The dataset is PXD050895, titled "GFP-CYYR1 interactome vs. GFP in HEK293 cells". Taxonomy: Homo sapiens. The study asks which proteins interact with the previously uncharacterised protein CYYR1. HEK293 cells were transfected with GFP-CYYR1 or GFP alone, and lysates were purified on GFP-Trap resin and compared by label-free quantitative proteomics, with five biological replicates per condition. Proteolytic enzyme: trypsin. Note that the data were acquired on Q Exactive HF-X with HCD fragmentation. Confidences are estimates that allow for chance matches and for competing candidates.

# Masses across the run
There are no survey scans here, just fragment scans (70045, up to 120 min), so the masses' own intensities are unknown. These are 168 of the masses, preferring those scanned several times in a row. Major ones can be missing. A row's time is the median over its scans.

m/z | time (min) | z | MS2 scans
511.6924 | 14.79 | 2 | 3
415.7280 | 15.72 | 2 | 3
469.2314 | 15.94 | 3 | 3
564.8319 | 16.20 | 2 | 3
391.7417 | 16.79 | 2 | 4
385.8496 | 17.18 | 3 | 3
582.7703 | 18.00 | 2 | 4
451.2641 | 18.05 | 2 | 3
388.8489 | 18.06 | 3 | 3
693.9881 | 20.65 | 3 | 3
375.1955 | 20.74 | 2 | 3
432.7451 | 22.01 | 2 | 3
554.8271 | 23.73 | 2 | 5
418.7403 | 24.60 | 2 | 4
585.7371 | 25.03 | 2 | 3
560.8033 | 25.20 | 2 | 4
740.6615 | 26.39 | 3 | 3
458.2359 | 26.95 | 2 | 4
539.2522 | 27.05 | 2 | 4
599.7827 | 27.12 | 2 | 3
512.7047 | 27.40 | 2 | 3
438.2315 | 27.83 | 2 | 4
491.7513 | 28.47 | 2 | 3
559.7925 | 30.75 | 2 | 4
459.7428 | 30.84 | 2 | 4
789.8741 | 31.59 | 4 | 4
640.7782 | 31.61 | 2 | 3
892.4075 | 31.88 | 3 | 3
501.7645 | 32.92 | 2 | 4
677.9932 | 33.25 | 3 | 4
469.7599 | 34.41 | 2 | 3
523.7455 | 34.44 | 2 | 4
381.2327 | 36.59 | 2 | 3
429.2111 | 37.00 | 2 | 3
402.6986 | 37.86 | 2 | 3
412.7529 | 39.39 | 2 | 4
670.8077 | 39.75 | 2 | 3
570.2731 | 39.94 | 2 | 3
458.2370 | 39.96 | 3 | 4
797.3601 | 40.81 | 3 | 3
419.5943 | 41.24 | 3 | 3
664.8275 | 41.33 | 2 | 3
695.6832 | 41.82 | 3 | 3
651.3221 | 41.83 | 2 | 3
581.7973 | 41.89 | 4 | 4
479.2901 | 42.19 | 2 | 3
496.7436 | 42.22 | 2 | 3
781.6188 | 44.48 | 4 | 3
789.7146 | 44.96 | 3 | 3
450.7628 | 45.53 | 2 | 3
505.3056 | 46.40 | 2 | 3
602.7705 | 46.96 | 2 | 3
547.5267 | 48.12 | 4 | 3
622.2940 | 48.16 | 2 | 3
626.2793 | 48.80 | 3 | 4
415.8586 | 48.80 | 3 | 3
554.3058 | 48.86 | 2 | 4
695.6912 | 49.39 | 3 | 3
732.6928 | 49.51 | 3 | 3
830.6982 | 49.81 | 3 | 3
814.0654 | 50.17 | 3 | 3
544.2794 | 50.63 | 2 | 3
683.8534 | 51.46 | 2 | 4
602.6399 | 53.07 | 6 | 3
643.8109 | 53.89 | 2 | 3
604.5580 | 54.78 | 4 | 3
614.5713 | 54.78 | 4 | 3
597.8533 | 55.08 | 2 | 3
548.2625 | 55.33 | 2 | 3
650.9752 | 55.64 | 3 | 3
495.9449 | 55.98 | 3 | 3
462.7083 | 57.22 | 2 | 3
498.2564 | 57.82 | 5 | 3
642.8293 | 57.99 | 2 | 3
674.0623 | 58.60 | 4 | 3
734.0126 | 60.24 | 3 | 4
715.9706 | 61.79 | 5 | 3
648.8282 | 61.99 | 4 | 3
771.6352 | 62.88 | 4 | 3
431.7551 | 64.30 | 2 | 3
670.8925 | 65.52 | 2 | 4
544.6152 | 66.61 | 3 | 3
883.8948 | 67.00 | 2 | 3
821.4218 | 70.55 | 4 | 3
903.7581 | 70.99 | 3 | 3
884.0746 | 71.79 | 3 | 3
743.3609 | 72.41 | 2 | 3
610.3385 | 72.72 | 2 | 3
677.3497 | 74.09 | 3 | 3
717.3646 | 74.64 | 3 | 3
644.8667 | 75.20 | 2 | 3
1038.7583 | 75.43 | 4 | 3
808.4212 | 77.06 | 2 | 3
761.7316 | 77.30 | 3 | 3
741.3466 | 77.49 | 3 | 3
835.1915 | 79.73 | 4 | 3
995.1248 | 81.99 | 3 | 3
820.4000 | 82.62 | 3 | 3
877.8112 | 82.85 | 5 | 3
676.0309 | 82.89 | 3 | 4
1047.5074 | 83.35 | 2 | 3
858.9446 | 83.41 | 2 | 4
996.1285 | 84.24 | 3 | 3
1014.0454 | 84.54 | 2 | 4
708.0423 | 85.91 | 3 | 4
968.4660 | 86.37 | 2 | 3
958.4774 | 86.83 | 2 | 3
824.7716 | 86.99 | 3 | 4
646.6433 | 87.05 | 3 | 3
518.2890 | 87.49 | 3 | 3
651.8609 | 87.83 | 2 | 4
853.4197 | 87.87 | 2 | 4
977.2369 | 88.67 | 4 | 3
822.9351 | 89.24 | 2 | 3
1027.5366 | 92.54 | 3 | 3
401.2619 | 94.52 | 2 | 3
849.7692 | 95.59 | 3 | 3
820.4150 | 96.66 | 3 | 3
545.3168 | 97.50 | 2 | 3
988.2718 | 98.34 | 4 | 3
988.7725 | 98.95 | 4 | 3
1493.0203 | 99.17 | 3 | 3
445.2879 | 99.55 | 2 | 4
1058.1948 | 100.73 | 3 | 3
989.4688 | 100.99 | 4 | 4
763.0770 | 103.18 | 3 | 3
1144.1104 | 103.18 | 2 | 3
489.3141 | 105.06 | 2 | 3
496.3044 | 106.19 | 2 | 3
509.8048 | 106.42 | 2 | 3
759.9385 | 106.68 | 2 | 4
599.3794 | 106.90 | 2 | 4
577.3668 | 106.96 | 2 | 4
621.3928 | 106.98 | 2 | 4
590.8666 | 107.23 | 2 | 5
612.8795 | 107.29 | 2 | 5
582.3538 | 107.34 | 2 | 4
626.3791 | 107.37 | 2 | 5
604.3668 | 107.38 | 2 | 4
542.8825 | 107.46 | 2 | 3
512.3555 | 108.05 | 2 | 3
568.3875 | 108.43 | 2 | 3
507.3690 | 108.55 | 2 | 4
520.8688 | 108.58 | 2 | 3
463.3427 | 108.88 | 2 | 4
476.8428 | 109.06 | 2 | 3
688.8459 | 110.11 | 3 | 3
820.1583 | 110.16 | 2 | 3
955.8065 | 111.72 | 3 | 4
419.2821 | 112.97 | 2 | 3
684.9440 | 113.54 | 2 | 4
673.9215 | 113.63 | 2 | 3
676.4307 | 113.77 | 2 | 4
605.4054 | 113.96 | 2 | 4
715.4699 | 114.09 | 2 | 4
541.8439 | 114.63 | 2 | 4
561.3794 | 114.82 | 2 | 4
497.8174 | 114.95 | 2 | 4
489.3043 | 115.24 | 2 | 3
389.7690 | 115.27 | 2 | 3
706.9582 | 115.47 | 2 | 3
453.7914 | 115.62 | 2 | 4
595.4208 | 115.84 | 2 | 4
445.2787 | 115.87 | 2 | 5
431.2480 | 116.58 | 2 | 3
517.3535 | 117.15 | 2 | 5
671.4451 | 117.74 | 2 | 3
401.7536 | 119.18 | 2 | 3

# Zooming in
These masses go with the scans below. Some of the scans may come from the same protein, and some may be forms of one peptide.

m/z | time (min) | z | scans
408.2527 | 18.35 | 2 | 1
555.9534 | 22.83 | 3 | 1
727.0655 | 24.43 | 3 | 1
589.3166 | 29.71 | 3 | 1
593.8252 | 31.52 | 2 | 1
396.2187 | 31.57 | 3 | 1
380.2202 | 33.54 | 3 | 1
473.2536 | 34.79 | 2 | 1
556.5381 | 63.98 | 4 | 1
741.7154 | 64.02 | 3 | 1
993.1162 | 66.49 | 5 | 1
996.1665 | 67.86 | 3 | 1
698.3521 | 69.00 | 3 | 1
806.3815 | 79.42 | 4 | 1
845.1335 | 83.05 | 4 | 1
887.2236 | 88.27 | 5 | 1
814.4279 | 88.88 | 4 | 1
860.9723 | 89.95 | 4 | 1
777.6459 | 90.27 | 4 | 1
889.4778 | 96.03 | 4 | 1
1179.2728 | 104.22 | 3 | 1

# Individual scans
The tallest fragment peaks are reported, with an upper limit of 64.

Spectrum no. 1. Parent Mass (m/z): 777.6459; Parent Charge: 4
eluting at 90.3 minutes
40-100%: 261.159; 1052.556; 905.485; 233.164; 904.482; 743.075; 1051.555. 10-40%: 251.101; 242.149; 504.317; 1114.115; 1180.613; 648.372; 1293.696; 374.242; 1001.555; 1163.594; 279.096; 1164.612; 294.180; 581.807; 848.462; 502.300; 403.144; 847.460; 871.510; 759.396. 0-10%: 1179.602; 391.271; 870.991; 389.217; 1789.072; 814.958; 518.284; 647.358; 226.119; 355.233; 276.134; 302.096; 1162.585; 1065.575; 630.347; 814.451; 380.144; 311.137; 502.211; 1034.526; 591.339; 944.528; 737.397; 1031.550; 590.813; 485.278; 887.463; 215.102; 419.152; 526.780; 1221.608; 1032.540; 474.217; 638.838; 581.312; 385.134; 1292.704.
Best hit: DYTGEDVTPQNFLAVLRGDAEAVKGIGSGK (0.90)
Fragment annotation:
| m/z | ion |
|---|---|
| 251.101 | a2 |
| 279.096 | b2 |
| 380.144 | b3 |
| 419.152 | b4-18 |
| 518.284 | y6 |
| 743.075 | y22^3 |
| 814.451 | y17^2 |
| 814.958 | y17^2 isotope |
| 870.991 | y18^2 |
| 944.528 | y19^2 |
| 1001.555 | y20^2 |
| 1065.575 | y21^2 |
| 1114.115 | y22^2 |
| 1164.612 | y23^2 |

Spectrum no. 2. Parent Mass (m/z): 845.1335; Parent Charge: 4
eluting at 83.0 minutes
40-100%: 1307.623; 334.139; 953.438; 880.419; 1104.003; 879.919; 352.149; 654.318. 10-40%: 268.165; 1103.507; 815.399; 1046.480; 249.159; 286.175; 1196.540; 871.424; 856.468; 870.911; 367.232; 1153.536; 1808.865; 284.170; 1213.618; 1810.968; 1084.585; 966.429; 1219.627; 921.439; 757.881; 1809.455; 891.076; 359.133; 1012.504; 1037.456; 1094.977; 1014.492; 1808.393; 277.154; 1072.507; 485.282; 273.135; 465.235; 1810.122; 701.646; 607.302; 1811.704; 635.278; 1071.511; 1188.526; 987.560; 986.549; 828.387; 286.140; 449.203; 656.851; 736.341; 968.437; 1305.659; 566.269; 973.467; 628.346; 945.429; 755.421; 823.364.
Best hit: STYLGDWYSVNWM[Oxidation]EDSDVEDLTKETLHK (0.99)
Fragment annotation:
| m/z | ion |
|---|---|
| 284.170 | y2 |
| 286.140 | int(LGD) |
| 334.139 | b3-18 |
| 352.149 | b3 |
| 359.133 | int(GDW) |
| 449.203 | int(YLGD) |
| 465.235 | b4 |
| 485.282 | y8^2 |
| 656.851 | y11^2 |
| 757.881 | y13^2 |
| 815.399 | y14^2 |
| 823.364 | b7 |
| 870.911 | y15-18^2 |
| 871.424 | y15-17^2 |
| 879.919 | y15^2 |
| 880.419 | y15^2 isotope |
| 921.439 | y16-64^2 |
| 953.438 | y16^2 |
| 1037.456 | y17-18^2 |
| 1046.480 | y17^2 |
| 1084.585 | y9 |
| 1094.977 | y18-17^2 |
| 1103.507 | y18^2 |
| 1104.003 | y18^2 isotope |
| 1196.540 | y20^2 |

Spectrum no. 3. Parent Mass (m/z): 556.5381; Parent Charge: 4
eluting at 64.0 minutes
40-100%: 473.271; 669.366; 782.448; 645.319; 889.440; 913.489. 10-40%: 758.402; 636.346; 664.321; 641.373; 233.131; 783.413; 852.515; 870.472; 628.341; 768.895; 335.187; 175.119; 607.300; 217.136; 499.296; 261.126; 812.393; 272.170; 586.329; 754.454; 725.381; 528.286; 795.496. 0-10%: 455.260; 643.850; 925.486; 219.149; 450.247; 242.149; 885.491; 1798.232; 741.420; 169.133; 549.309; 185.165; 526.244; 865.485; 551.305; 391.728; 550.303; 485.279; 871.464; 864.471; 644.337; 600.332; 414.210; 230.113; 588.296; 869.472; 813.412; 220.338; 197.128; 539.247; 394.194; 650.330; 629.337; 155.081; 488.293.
Best hit: YLHLAREDTNNLFSVQFR (0.90)
Fragment annotation:
| m/z | ion |
|---|---|
| 175.119 | y1 |
| 414.210 | b3 |
| 450.247 | y3 |
| 549.309 | y4 |
| 607.300 | b10^2 |
| 636.346 | y5 |
| 664.321 | b11^2 |
| 783.413 | y6 |
| 813.412 | y13^2 |

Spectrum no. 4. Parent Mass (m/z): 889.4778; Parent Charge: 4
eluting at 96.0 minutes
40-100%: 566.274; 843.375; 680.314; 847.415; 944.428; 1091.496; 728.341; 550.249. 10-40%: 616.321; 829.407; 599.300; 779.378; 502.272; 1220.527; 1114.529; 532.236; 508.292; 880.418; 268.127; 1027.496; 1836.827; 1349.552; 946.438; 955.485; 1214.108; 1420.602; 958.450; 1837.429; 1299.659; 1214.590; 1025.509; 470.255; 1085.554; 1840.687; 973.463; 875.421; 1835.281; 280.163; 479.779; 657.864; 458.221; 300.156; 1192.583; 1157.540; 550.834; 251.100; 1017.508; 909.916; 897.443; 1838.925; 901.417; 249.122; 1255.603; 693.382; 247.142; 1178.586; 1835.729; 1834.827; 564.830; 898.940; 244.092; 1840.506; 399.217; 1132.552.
Best hit: HRPIGIGVQGLADAFILMRYPFESAEAQLLNK (0.90)
Fragment annotation:
| m/z | ion |
|---|---|
| 479.779 | b9^2 |
| 508.292 | b10^2 |
| 564.830 | b11^2 |
| 616.321 | y11-18^2 |
| 657.864 | b13^2 |
| 693.382 | b14^2 |
| 898.940 | y15^2 |
| 955.485 | y16^2 |
| 1085.554 | y18^2 |
| 1178.586 | y20^2 |
| 1214.108 | y21^2 |
Likely interfering peptide: YSIGEPTVPSTLAEEFTYNPFM[Oxidation]R (3+), giving b2 251.100, b5 550.249, y4 566.274, y5 680.314, y6 843.375, b8 847.415, y9 1220.527, y11 1420.602

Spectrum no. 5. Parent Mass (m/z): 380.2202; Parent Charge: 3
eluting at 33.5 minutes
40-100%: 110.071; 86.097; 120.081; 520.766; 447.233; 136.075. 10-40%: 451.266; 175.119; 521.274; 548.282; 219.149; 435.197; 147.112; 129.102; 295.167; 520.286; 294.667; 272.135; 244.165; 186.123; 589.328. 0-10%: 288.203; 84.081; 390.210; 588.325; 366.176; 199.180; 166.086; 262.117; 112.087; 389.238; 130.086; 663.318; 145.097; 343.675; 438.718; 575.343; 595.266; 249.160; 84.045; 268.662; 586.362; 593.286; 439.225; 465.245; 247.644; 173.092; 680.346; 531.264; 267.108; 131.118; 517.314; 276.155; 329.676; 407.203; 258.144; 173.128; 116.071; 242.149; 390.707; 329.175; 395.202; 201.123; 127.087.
Best hit: VEHVVSVLEK (0.99)
Fragment annotation:
| m/z | ion |
|---|---|
| 84.045 | imm(E-18) |
| 84.081 | imm(K-17) |
| 86.097 | imm(L/I) |
| 110.071 | imm(H) |
| 129.102 | y1-18 |
| 130.086 | y1-17 |
| 147.112 | y1 |
| 201.123 | a2 |
| 258.144 | y2-18 |
| 276.155 | y2 |
| 366.176 | b3 |
| 389.238 | y3 |
| 447.233 | b4-18 |
| 465.245 | b4 |
| 520.286 | y9^2 |
| 575.343 | y5 |

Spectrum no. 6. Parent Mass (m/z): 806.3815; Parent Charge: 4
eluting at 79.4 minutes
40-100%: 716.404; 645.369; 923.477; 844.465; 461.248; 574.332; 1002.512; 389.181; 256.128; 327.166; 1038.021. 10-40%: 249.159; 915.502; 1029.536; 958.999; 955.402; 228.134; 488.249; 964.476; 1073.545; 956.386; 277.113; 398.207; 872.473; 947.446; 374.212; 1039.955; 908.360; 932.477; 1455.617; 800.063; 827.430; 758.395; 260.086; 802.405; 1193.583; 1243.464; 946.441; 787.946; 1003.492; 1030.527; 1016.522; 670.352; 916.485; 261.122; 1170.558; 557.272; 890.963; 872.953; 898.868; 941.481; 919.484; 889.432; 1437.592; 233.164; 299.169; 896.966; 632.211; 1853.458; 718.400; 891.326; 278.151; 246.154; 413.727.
Best hit: IYCVACQELDSDVDKDNPALN[Deamidated]AQAALSQAR (0.35); else IYCVACQELDSDVDKDN[Deamidated]PALNAQAALSQAR (0.25); else IYCVACQ[Deamidated]ELDSDVDKDNPALNAQAALSQAR (0.20); else IYCVACQELDSDVDKDNPALNAQAALSQAR as its M+1 isotope (0.05)
Deamidation and a 13C precursor both add about 1 Da.
Fragment annotation for the leading candidate:
| m/z | ion |
|---|---|
| 246.154 | y2 |
| 249.159 | a2 |
| 374.212 | y3 |
| 413.727 | y8-18^2 |
| 461.248 | y4 |
| 574.332 | y5 |
| 645.369 | y6 |
| 716.404 | y7 |
| 844.465 | y8 |
| 915.502 | y9 |
| 1030.527 | y10 |

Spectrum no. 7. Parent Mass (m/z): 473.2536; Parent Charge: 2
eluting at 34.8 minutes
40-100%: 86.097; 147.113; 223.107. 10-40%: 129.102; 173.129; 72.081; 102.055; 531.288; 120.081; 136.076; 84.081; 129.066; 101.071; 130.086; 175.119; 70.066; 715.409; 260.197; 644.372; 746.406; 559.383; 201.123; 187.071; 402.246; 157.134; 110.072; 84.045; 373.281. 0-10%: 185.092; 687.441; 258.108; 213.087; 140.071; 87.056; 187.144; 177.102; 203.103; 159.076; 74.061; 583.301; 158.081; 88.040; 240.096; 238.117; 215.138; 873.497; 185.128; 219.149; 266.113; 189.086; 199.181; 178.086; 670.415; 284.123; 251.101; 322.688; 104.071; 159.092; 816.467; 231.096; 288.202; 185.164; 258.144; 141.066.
Best hit: ETALENIR (0.99)
Fragment annotation:
| m/z | ion |
|---|---|
| 74.061 | imm(T) |
| 84.045 | imm(E-18) |
| 86.097 | imm(L/I) |
| 87.056 | imm(N) |
| 102.055 | a1 |
| 175.119 | y1 |
| 203.103 | a2 |
| 213.087 | b2-18 |
| 231.096 | b2 |
| 284.123 | b3-18 |
| 288.202 | y2 |
| 322.688 | y5^2 |
| 402.246 | y3 |
| 531.288 | y4 |
| 644.372 | y5 |
| 715.409 | y6 |
| 816.467 | y7 |
Likely interfering peptide: AGEQSVLLK (2+), giving b2 129.066, y1 147.113, b3 258.108, y2 260.197, y3 373.281, y5 559.383, y6 687.441

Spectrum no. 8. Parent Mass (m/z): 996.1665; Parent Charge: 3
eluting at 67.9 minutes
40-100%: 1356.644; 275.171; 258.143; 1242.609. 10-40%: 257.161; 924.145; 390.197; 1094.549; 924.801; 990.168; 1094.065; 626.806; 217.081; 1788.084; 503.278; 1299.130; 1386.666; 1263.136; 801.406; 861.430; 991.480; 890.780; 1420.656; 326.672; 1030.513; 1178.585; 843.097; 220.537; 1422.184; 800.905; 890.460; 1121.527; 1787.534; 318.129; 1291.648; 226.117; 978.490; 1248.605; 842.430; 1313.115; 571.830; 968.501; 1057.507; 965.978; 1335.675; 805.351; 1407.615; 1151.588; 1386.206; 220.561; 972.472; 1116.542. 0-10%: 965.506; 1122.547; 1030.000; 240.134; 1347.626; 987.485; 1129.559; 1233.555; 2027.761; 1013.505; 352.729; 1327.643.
Best hit: SETSGPQIKELTDEEAERLQLEIDQK (0.99)
Fragment annotation:
| m/z | ion |
|---|---|
| 217.081 | b2 |
| 226.117 | int(PQ) |
| 257.161 | y2-18 |
| 258.143 | y2-17 |
| 275.171 | y2 |
| 318.129 | b3 |
| 390.197 | y3 |
| 503.278 | y4 |
| 571.830 | y9^2 |
| 800.905 | y13^2 |
| 801.406 | y13^2 isotope |
| 965.506 | y16^2 |
| 990.168 | precursor-18^3 |
| 1030.000 | y17^2 |
| 1057.507 | b10 |
| 1094.065 | y18^2 |
| 1121.527 | b20^2 |
| 1242.609 | b22^2 |
| 1263.136 | y21^2 |
| 1291.648 | y22^2 |
| 1299.130 | b23^2 |
| 1347.626 | b24-18^2 |
| 1356.644 | b24^2 |
| 1386.666 | b13 |
| 1420.656 | b25^2 |

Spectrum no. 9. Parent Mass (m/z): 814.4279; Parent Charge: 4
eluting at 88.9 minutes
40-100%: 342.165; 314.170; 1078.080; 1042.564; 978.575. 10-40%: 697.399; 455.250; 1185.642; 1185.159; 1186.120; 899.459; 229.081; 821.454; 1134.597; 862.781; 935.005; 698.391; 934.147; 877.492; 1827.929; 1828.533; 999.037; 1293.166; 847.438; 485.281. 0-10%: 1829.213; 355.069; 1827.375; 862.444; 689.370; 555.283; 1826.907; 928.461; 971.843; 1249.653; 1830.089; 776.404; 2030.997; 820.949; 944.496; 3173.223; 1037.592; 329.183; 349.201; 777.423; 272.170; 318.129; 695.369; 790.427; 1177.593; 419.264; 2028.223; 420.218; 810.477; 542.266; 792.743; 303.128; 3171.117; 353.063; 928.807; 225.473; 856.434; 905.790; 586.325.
Best hit: [Acetyl]-ADILSQSETLASQDLSGDFKKPALPVSPAAR (0.99)
Fragment annotation:
| m/z | ion |
|---|---|
| 229.081 | b2 |
| 303.128 | int(SQS) |
| 314.170 | a3 |
| 318.129 | int(SET) |
| 342.165 | b3 |
| 349.201 | y7^2 |
| 455.250 | b4 |
| 695.369 | y20^3 |
| 697.399 | y7 |
| 790.427 | y23^3 |
| 810.477 | y8 |
| 820.949 | y16^2 |
| 862.444 | y25^3 |
| 862.781 | y25^3 isotope |
| 877.492 | y17^2 |
| 934.147 | y27^3 |
| 935.005 | y18^2 |
| 971.843 | y28^3 |
| 978.575 | y10 |
| 999.037 | y19^2 |
| 1042.564 | y20^2 |
| 1078.080 | y21^2 |
| 1134.597 | y22^2 |
| 1185.159 | y23^2 |
| 1249.653 | y24^2 |
| 1293.166 | y25^2 |

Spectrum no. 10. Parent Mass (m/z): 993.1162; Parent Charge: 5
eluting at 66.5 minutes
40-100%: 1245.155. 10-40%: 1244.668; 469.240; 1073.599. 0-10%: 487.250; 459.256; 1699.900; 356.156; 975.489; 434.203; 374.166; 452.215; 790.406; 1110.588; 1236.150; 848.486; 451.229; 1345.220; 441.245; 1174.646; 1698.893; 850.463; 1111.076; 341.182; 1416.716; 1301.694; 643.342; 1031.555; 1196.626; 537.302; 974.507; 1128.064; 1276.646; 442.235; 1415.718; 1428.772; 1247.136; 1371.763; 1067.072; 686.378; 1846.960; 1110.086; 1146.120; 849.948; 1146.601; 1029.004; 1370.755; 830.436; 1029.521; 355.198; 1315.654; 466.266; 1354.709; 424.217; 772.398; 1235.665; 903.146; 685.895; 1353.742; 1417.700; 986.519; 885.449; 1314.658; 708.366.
Best hit: not identified

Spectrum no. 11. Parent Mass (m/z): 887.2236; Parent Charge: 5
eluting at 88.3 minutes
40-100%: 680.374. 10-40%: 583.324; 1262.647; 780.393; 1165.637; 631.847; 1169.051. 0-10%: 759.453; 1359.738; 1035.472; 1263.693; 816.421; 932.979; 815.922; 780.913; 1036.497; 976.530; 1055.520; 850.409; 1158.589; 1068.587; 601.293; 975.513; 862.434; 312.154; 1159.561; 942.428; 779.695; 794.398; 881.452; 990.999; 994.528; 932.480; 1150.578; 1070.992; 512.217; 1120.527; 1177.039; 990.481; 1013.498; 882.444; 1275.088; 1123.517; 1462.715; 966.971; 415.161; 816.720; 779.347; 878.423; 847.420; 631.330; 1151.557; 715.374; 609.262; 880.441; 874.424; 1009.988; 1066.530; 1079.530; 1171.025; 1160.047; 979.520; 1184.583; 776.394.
Best hit: FTQQDIDEAKLSVFSTVDAPVAPSDKGMDHFLYGLSDEMK (0.60)
Fragment annotation:
| m/z | ion |
|---|---|
| 609.262 | y5 |
| 942.428 | y8 |
| 1035.472 | y18^2 |
| 1055.520 | y9 |
| 1070.992 | y19^2 |
| 1120.527 | y20^2 |
| 1160.047 | y21-18^2 |
| 1169.051 | y21^2 |

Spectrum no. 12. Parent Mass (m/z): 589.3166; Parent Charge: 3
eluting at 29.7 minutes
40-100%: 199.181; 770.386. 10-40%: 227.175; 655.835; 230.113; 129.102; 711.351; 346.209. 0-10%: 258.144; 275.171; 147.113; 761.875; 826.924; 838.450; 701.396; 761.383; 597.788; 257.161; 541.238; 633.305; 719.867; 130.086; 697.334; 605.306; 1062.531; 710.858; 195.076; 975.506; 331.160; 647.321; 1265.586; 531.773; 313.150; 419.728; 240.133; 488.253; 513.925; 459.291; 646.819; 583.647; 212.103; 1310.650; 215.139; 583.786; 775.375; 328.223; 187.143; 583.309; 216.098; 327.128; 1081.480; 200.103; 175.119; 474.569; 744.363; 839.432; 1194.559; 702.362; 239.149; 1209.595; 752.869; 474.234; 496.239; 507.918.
Best hit: LITQTFSHHNQLAQK (0.99)
Fragment annotation:
| m/z | ion |
|---|---|
| 129.102 | y1-18 |
| 130.086 | y1-17 |
| 147.113 | y1 |
| 187.143 | int(IT-28) |
| 199.181 | a2 |
| 200.103 | int(AQ) |
| 212.103 | int(TQ-18) |
| 215.139 | int(IT) |
| 227.175 | b2 |
| 230.113 | int(TQ) |
| 257.161 | y2-18 |
| 258.144 | y2-17 |
| 275.171 | y2 |
| 313.150 | int(TQT-18) |
| 328.223 | b3 |
| 331.160 | int(TQT) |
| 346.209 | y3 |
| 419.728 | y7^2 |
| 459.291 | y4 |
| 488.253 | y8^2 |
| 513.925 | y13^3 |
| 531.773 | y9^2 |
| 583.309 | precursor-18^3 |
| 583.647 | precursor-17^3 |
| 605.306 | y10^2 |
| 646.819 | y11-18^2 |
| 647.321 | y11-17^2 |
| 655.835 | y11^2 |
| 701.396 | y6 |
| 702.362 | b12-17^2 |
| 710.858 | b12^2 |
| 711.351 | y12-17^2 |
| 719.867 | y12^2 |
| 761.383 | y13-18^2 |
| 761.875 | y13-17^2 |
| 770.386 | y13^2 |
| 826.924 | y14^2 |
| 838.450 | y7 |
| 975.506 | y8 |
| 1062.531 | y9 |
| 1209.595 | y10 |
| 1310.650 | y11 |

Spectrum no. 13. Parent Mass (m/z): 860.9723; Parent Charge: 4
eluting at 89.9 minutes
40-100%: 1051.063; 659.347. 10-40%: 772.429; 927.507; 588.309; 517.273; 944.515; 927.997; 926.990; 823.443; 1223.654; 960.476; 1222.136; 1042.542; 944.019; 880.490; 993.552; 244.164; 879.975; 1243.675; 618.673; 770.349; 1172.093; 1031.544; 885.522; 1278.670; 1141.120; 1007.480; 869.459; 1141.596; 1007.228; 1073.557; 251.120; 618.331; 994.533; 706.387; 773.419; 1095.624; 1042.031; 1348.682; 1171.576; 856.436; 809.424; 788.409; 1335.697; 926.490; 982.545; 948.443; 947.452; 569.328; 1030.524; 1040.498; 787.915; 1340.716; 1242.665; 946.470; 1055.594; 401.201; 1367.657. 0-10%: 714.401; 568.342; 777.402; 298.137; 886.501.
Best hit: RAPELYRAPFPLYALQVDPSTGLLIAAGGGGAAK (0.90)
Fragment annotation:
| m/z | ion |
|---|---|
| 298.137 | int(APE) |
| 517.273 | y7 |
| 569.328 | int(PSTGLL) |
| 588.309 | y8 |
| 618.331 | int(PFPLY) |
| 659.347 | y9 |
| 706.387 | b12^2 |
| 772.429 | y10 |
| 787.915 | b13^2 |
| 823.443 | b14^2 |
| 869.459 | b7-17 |
| 879.975 | b15^2 |
| 885.522 | y11 |
| 886.501 | b7 |
| 944.019 | b16^2 |
| 944.515 | b16^2 isotope |
| 993.552 | b17^2 |
| 994.533 | b28^3 |
| 1042.542 | b18-17^2 |
| 1051.063 | b18^2 |
| 1222.136 | b22^2 |
| 1242.665 | y26^2 |
| 1278.670 | b23^2 |

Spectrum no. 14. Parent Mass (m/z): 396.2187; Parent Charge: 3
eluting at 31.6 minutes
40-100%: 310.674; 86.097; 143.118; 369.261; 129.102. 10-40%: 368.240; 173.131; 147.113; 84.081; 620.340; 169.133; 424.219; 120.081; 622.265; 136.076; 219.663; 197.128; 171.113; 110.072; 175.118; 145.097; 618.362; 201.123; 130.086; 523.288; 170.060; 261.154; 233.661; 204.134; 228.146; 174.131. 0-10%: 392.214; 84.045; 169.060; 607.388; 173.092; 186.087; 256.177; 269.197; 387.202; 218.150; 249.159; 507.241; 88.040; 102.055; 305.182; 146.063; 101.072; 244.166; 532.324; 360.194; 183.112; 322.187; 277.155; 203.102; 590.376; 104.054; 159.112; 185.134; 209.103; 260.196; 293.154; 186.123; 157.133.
Best hit: VRLPVDDSTGK (0.99)
Fragment annotation:
| m/z | ion |
|---|---|
| 84.081 | imm(K-17) |
| 86.097 | imm(L/I) |
| 88.040 | imm(D) |
| 120.081 | b2-17^2 |
| 129.102 | y1-18 |
| 130.086 | y1-17 |
| 147.113 | y1 |
| 185.134 | b3^2 |
| 186.123 | y2-18 |
| 204.134 | y2 |
| 233.661 | b4^2 |
| 256.177 | b2 |
| 305.182 | y3 |
| 369.261 | b3 |
| 392.214 | y4 |
| 507.241 | y5 |
| 622.265 | y6 |

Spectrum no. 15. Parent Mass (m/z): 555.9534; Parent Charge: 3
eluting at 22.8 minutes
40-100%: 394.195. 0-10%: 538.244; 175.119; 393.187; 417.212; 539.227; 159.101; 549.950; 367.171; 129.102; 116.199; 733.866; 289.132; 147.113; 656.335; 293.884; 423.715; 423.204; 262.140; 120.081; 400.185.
Best hit: QAHREQLFAVSHDK (0.90)
Fragment annotation:
| m/z | ion |
|---|---|
| 120.081 | imm(F) |
| 129.102 | y1-18 |
| 147.113 | y1 |
| 262.140 | y2 |
| 367.171 | b6-17^2 |
| 423.715 | b7-17^2 |
| 549.950 | precursor-18^3 |
| 656.335 | y6 |
| 733.866 | y12^2 |

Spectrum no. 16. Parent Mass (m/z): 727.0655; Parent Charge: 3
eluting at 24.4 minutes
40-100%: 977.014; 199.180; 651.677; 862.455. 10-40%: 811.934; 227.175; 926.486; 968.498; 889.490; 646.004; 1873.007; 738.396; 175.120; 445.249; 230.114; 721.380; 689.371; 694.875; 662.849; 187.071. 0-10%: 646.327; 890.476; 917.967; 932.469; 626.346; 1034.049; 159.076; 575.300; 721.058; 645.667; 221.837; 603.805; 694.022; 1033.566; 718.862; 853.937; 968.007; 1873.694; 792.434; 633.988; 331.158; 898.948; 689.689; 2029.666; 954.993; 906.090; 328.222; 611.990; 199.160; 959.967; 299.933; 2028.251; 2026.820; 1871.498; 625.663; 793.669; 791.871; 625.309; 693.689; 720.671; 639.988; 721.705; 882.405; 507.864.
Compared with scan 12, the neutral mass is about 413.25 Da heavier. The peaks in common include scan 12's b2 and b3. Shifted by that mass, divided by the ion's charge: scan 12's y7^2 to 626.346 (y10^2 here), y8^2 to 694.875 (y11^2 here), y9^2 to 738.396 (y12^2 here), y10^2 to 811.934 (y13^2 here), y11^2 to 862.455 (y14^2 here).
Best hit: LITQTFSHHNQLAQKTRR (0.99)
Fragment annotation:
| m/z | ion |
|---|---|
| 175.120 | y1 |
| 199.180 | a2 |
| 227.175 | b2 |
| 230.114 | int(TQ) |
| 328.222 | b3 |
| 331.158 | int(TQT) |
| 626.346 | y10^2 |
| 651.677 | y16^3 |
| 689.371 | y17^3 |
| 694.875 | y11^2 |
| 721.058 | precursor-18^3 |
| 721.380 | precursor-17^3 |
| 738.396 | y12^2 |
| 811.934 | y13^2 |
| 853.937 | y14-17^2 |
| 862.455 | y14^2 |
| 917.967 | y15-17^2 |
| 926.486 | y15^2 |
| 968.007 | y16-18^2 |
| 968.498 | y16-17^2 |
| 977.014 | y16^2 |
| 1033.566 | y17^2 |

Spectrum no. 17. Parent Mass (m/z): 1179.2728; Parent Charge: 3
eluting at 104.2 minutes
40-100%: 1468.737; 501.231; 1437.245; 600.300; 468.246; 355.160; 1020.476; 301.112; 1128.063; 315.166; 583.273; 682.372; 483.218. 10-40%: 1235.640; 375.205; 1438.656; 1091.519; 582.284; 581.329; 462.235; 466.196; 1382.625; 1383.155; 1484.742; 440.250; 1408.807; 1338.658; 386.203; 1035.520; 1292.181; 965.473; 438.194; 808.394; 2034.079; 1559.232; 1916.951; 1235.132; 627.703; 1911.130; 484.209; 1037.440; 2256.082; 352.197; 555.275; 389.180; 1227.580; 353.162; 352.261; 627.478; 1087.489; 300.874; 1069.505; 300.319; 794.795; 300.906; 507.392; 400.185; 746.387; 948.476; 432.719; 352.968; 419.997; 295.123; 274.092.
Best hit: SLNADVPEQLITPLVSLGHISM[Oxidation]LAPDQFASPMK (0.90)
Fragment annotation:
| m/z | ion |
|---|---|
| 301.112 | int(NAD) |
| 315.166 | b3 |
| 355.160 | int(PEQ) |
| 375.205 | y3 |
| 386.203 | b4 |
| 462.235 | y4 |
| 468.246 | int(PEQL) |
| 483.218 | b5-18 |
| 484.209 | b5-17 |
| 501.231 | b5 |
| 581.329 | int(PEQLI) |
| 582.284 | b6-18 |
| 583.273 | b6-17 |
| 600.300 | b6 |
| 682.372 | int(PEQLIT) |
| 808.394 | y7 |
| 1020.476 | y9 |
| 1091.519 | y10 |
| 1128.063 | y21^2 |
| 1235.132 | y23^2 |
| 1235.640 | y23^2 isotope |
| 1438.656 | y13 |
| 1468.737 | y27^2 |

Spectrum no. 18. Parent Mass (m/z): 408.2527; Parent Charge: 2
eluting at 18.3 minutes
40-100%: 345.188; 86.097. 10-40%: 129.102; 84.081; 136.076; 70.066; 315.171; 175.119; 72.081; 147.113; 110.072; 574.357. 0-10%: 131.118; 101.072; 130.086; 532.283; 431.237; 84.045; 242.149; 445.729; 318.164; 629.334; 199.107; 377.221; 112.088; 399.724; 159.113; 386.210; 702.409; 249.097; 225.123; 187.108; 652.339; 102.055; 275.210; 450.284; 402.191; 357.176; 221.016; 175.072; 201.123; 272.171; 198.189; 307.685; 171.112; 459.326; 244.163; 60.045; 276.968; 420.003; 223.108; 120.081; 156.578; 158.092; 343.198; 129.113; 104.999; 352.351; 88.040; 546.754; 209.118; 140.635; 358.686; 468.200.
Best hit: LQDLAKK (0.98)
Fragment annotation:
| m/z | ion |
|---|---|
| 84.045 | imm(Q-17) |
| 84.081 | imm(K-17) |
| 86.097 | imm(L/I) |
| 88.040 | imm(D) |
| 101.072 | imm(Q) |
| 129.102 | y1-18 |
| 130.086 | y1-17 |
| 147.113 | y1 |
| 225.123 | b2-17 |
| 242.149 | b2 |
| 275.210 | y2 |
| 343.198 | y6-17^2 |
| 357.176 | b3 |
| 459.326 | y4 |
| 574.357 | y5 |
| 702.409 | y6 |

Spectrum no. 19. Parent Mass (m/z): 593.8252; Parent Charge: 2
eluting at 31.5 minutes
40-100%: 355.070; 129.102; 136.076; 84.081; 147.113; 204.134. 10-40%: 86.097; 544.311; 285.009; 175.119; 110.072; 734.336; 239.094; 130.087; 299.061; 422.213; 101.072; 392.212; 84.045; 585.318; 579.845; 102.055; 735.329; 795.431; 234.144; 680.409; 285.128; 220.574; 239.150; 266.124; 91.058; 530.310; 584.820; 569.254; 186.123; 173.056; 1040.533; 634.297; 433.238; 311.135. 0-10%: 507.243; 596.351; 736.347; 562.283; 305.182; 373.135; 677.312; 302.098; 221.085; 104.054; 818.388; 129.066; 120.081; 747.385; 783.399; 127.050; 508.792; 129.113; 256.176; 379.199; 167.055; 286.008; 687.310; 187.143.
Same neutral mass as scan 14, in a different charge state and at about the same time. The peaks in common include that scan's b2, y1, y2, y3, y4 and y5.
Best hit: VRLPVDDSTGK (0.99)
Fragment annotation:
| m/z | ion |
|---|---|
| 84.081 | imm(K-17) |
| 86.097 | imm(L/I) |
| 129.102 | y1-18 |
| 129.113 | imm(R) |
| 130.087 | y1-17 |
| 147.113 | y1 |
| 186.123 | y2-18 |
| 204.134 | y2 |
| 239.150 | b2-17 |
| 256.176 | b2 |
| 305.182 | y3 |
| 392.212 | y4 |
| 507.243 | y5 |
| 584.820 | precursor-18^2 |
| 585.318 | precursor-17^2 |
| 680.409 | b6 |
| 795.431 | b7 |
| 818.388 | y8 |
| 1040.533 | b10 |
Likely interfering peptide: HQGVM[Oxidation]VGMGQKDSYVGDEAQSK (4+), giving y2 234.144, b2 266.124, b4 422.213, y4 433.238, y5 562.283, y6 677.312

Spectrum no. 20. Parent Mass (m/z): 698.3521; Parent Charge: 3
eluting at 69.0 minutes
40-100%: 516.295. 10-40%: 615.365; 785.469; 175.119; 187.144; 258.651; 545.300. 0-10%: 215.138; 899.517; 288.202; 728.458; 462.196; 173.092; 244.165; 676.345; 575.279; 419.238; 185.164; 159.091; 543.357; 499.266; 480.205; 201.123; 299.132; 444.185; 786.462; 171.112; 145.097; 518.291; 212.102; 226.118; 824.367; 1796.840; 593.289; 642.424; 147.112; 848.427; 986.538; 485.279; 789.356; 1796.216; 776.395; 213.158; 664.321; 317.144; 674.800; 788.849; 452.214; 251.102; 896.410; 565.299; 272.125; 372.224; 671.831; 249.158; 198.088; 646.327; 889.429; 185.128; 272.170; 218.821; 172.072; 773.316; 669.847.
Best hit: ATGSYIAGTNGNSNGLVPMLR (0.99)
Fragment annotation:
| m/z | ion |
|---|---|
| 145.097 | a2 |
| 171.112 | int(GL) |
| 172.072 | int(NG) |
| 173.092 | b2 |
| 175.119 | y1 |
| 185.128 | int(IA) |
| 185.164 | int(LV-28) |
| 212.102 | b3-18 |
| 213.158 | int(LV) |
| 251.102 | int(SY) |
| 258.651 | y4^2 |
| 288.202 | y2 |
| 299.132 | b4-18 |
| 317.144 | b4 |
| 419.238 | y3 |
| 452.214 | a5 |
| 462.196 | b5-18 |
| 480.205 | b5 |
| 499.266 | y4-17 |
| 516.295 | y4 |
| 565.299 | a6 |
| 575.279 | b6-18 |
| 593.289 | b6 |
| 615.365 | y5 |
| 646.327 | b7-18 |
| 664.321 | b7 |
| 728.458 | y6 |
| 785.469 | y7 |
| 899.517 | y8 |
| 986.538 | y9 |

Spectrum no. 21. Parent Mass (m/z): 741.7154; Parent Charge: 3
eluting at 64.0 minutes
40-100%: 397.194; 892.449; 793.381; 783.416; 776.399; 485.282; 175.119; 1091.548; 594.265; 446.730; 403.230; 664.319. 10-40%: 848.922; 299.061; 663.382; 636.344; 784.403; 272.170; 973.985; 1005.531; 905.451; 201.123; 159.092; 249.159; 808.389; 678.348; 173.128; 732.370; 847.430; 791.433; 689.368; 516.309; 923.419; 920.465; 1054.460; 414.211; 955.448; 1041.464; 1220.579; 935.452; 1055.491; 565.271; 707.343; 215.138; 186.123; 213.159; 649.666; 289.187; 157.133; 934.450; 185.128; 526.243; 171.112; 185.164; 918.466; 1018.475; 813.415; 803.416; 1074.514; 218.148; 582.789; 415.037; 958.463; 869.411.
Same neutral mass as scan 3, at another charge and at about the same time. Shared peaks include that scan's b3, b11^2, y1, y5, y6 and y13^2.
Best hit: YLHLAREDTNNLFSVQFR (0.90)
Fragment annotation:
| m/z | ion |
|---|---|
| 175.119 | y1 |
| 249.159 | a2 |
| 414.211 | b3 |
| 636.344 | y5 |
| 649.666 | y16^3 |
| 664.319 | b11^2 |
| 783.416 | y6 |
| 813.415 | y13^2 |
| 848.922 | y14^2 |
| 905.451 | y15^2 |
| 973.985 | y16^2 |
Likely interfering peptide: LGEHNIEVLEGNEQFINAAK (3+), giving b2 171.112, y2 218.148, y3 289.187, y4 403.230, y5 516.309, y6 663.382, y7 791.433, b7 793.381, b8 892.449, b9 1005.531, y10 1091.548, y11 1220.579

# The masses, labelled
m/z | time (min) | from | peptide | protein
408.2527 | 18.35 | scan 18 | LQDLAKK | PDS5A
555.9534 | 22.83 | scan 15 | QAHREQLFAVSHDK | PITRM1
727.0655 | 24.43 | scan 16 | LITQTFSHHNQLAQKTRR | NUDC
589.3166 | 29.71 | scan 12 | LITQTFSHHNQLAQK | NUDC
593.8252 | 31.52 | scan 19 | VRLPVDDSTGK | SLC4A1AP
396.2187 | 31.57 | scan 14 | VRLPVDDSTGK | SLC4A1AP
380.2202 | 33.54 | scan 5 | VEHVVSVLEK | UGGT1
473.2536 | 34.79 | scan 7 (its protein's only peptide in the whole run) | ETALENIR | SESN1 (rests on one peptide)
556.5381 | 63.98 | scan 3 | YLHLAREDTNNLFSVQFR | PITRM1
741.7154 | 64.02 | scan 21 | YLHLAREDTNNLFSVQFR | PITRM1
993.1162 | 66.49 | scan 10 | unassigned | -
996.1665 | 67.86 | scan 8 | SETSGPQIKELTDEEAERLQLEIDQK | NUDC
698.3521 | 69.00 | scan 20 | ATGSYIAGTNGNSNGLVPMLR | RRM1
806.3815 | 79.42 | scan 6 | IYCVACQELDSDVDKDNPALN[Deamidated]AQAALSQAR (uncertain) | ZNRD2
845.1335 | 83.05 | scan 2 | STYLGDWYSVNWM[Oxidation]EDSDVEDLTKETLHK | LGMN
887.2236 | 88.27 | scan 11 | FTQQDIDEAKLSVFSTVDAPVAPSDKGMDHFLYGLSDEMK (uncertain) | PITRM1, if the peptide is right
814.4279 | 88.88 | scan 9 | [Acetyl]-ADILSQSETLASQDLSGDFKKPALPVSPAAR | SLC4A1AP
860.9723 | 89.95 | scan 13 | RAPELYRAPFPLYALQVDPSTGLLIAAGGGGAAK | PREB
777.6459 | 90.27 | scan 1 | DYTGEDVTPQNFLAVLRGDAEAVKGIGSGK | LGMN
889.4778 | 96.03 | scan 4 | HRPIGIGVQGLADAFILMRYPFESAEAQLLNK | RRM1
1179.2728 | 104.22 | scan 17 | SLNADVPEQLITPLVSLGHISM[Oxidation]LAPDQFASPMK | PDS5A

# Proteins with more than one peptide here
- Scans 1 and 2: 2 peptides of Legumain (LGMN, Q99538). These scans cover residues 102-131 and 226-253 of its 433 residues.
- Scans 3, 15 and 21: 2 peptides of Presequence protease, mitochondrial (PITRM1, Q5JRX3). These scans cover residues 76-93 and 987-1000 of its 1037 residues. Scan 11 may belong here too.
- Scans 4 and 20: 2 peptides of Ribonucleoside-diphosphate reductase large subunit (RRM1, P23921). These scans cover residues 257-277 and 498-529 of its 792 residues.
- Scans 8, 12 and 16: 3 peptides of Nuclear migration protein nudC (NUDC, Q9Y266). These scans cover residues 54-71 and 97-122 of its 331 residues.
- Scans 9, 14 and 19: 2 peptides of Kanadaptin (SLC4A1AP, Q9BWU0). These scans cover residues 2-32 and 347-357 of its 742 residues.
- Scans 17 and 18: 2 peptides of Sister chromatid cohesion protein PDS5 homolog A (PDS5A, Q29RF7). These scans cover residues 764-796 and 1319-1325 of its 1337 residues.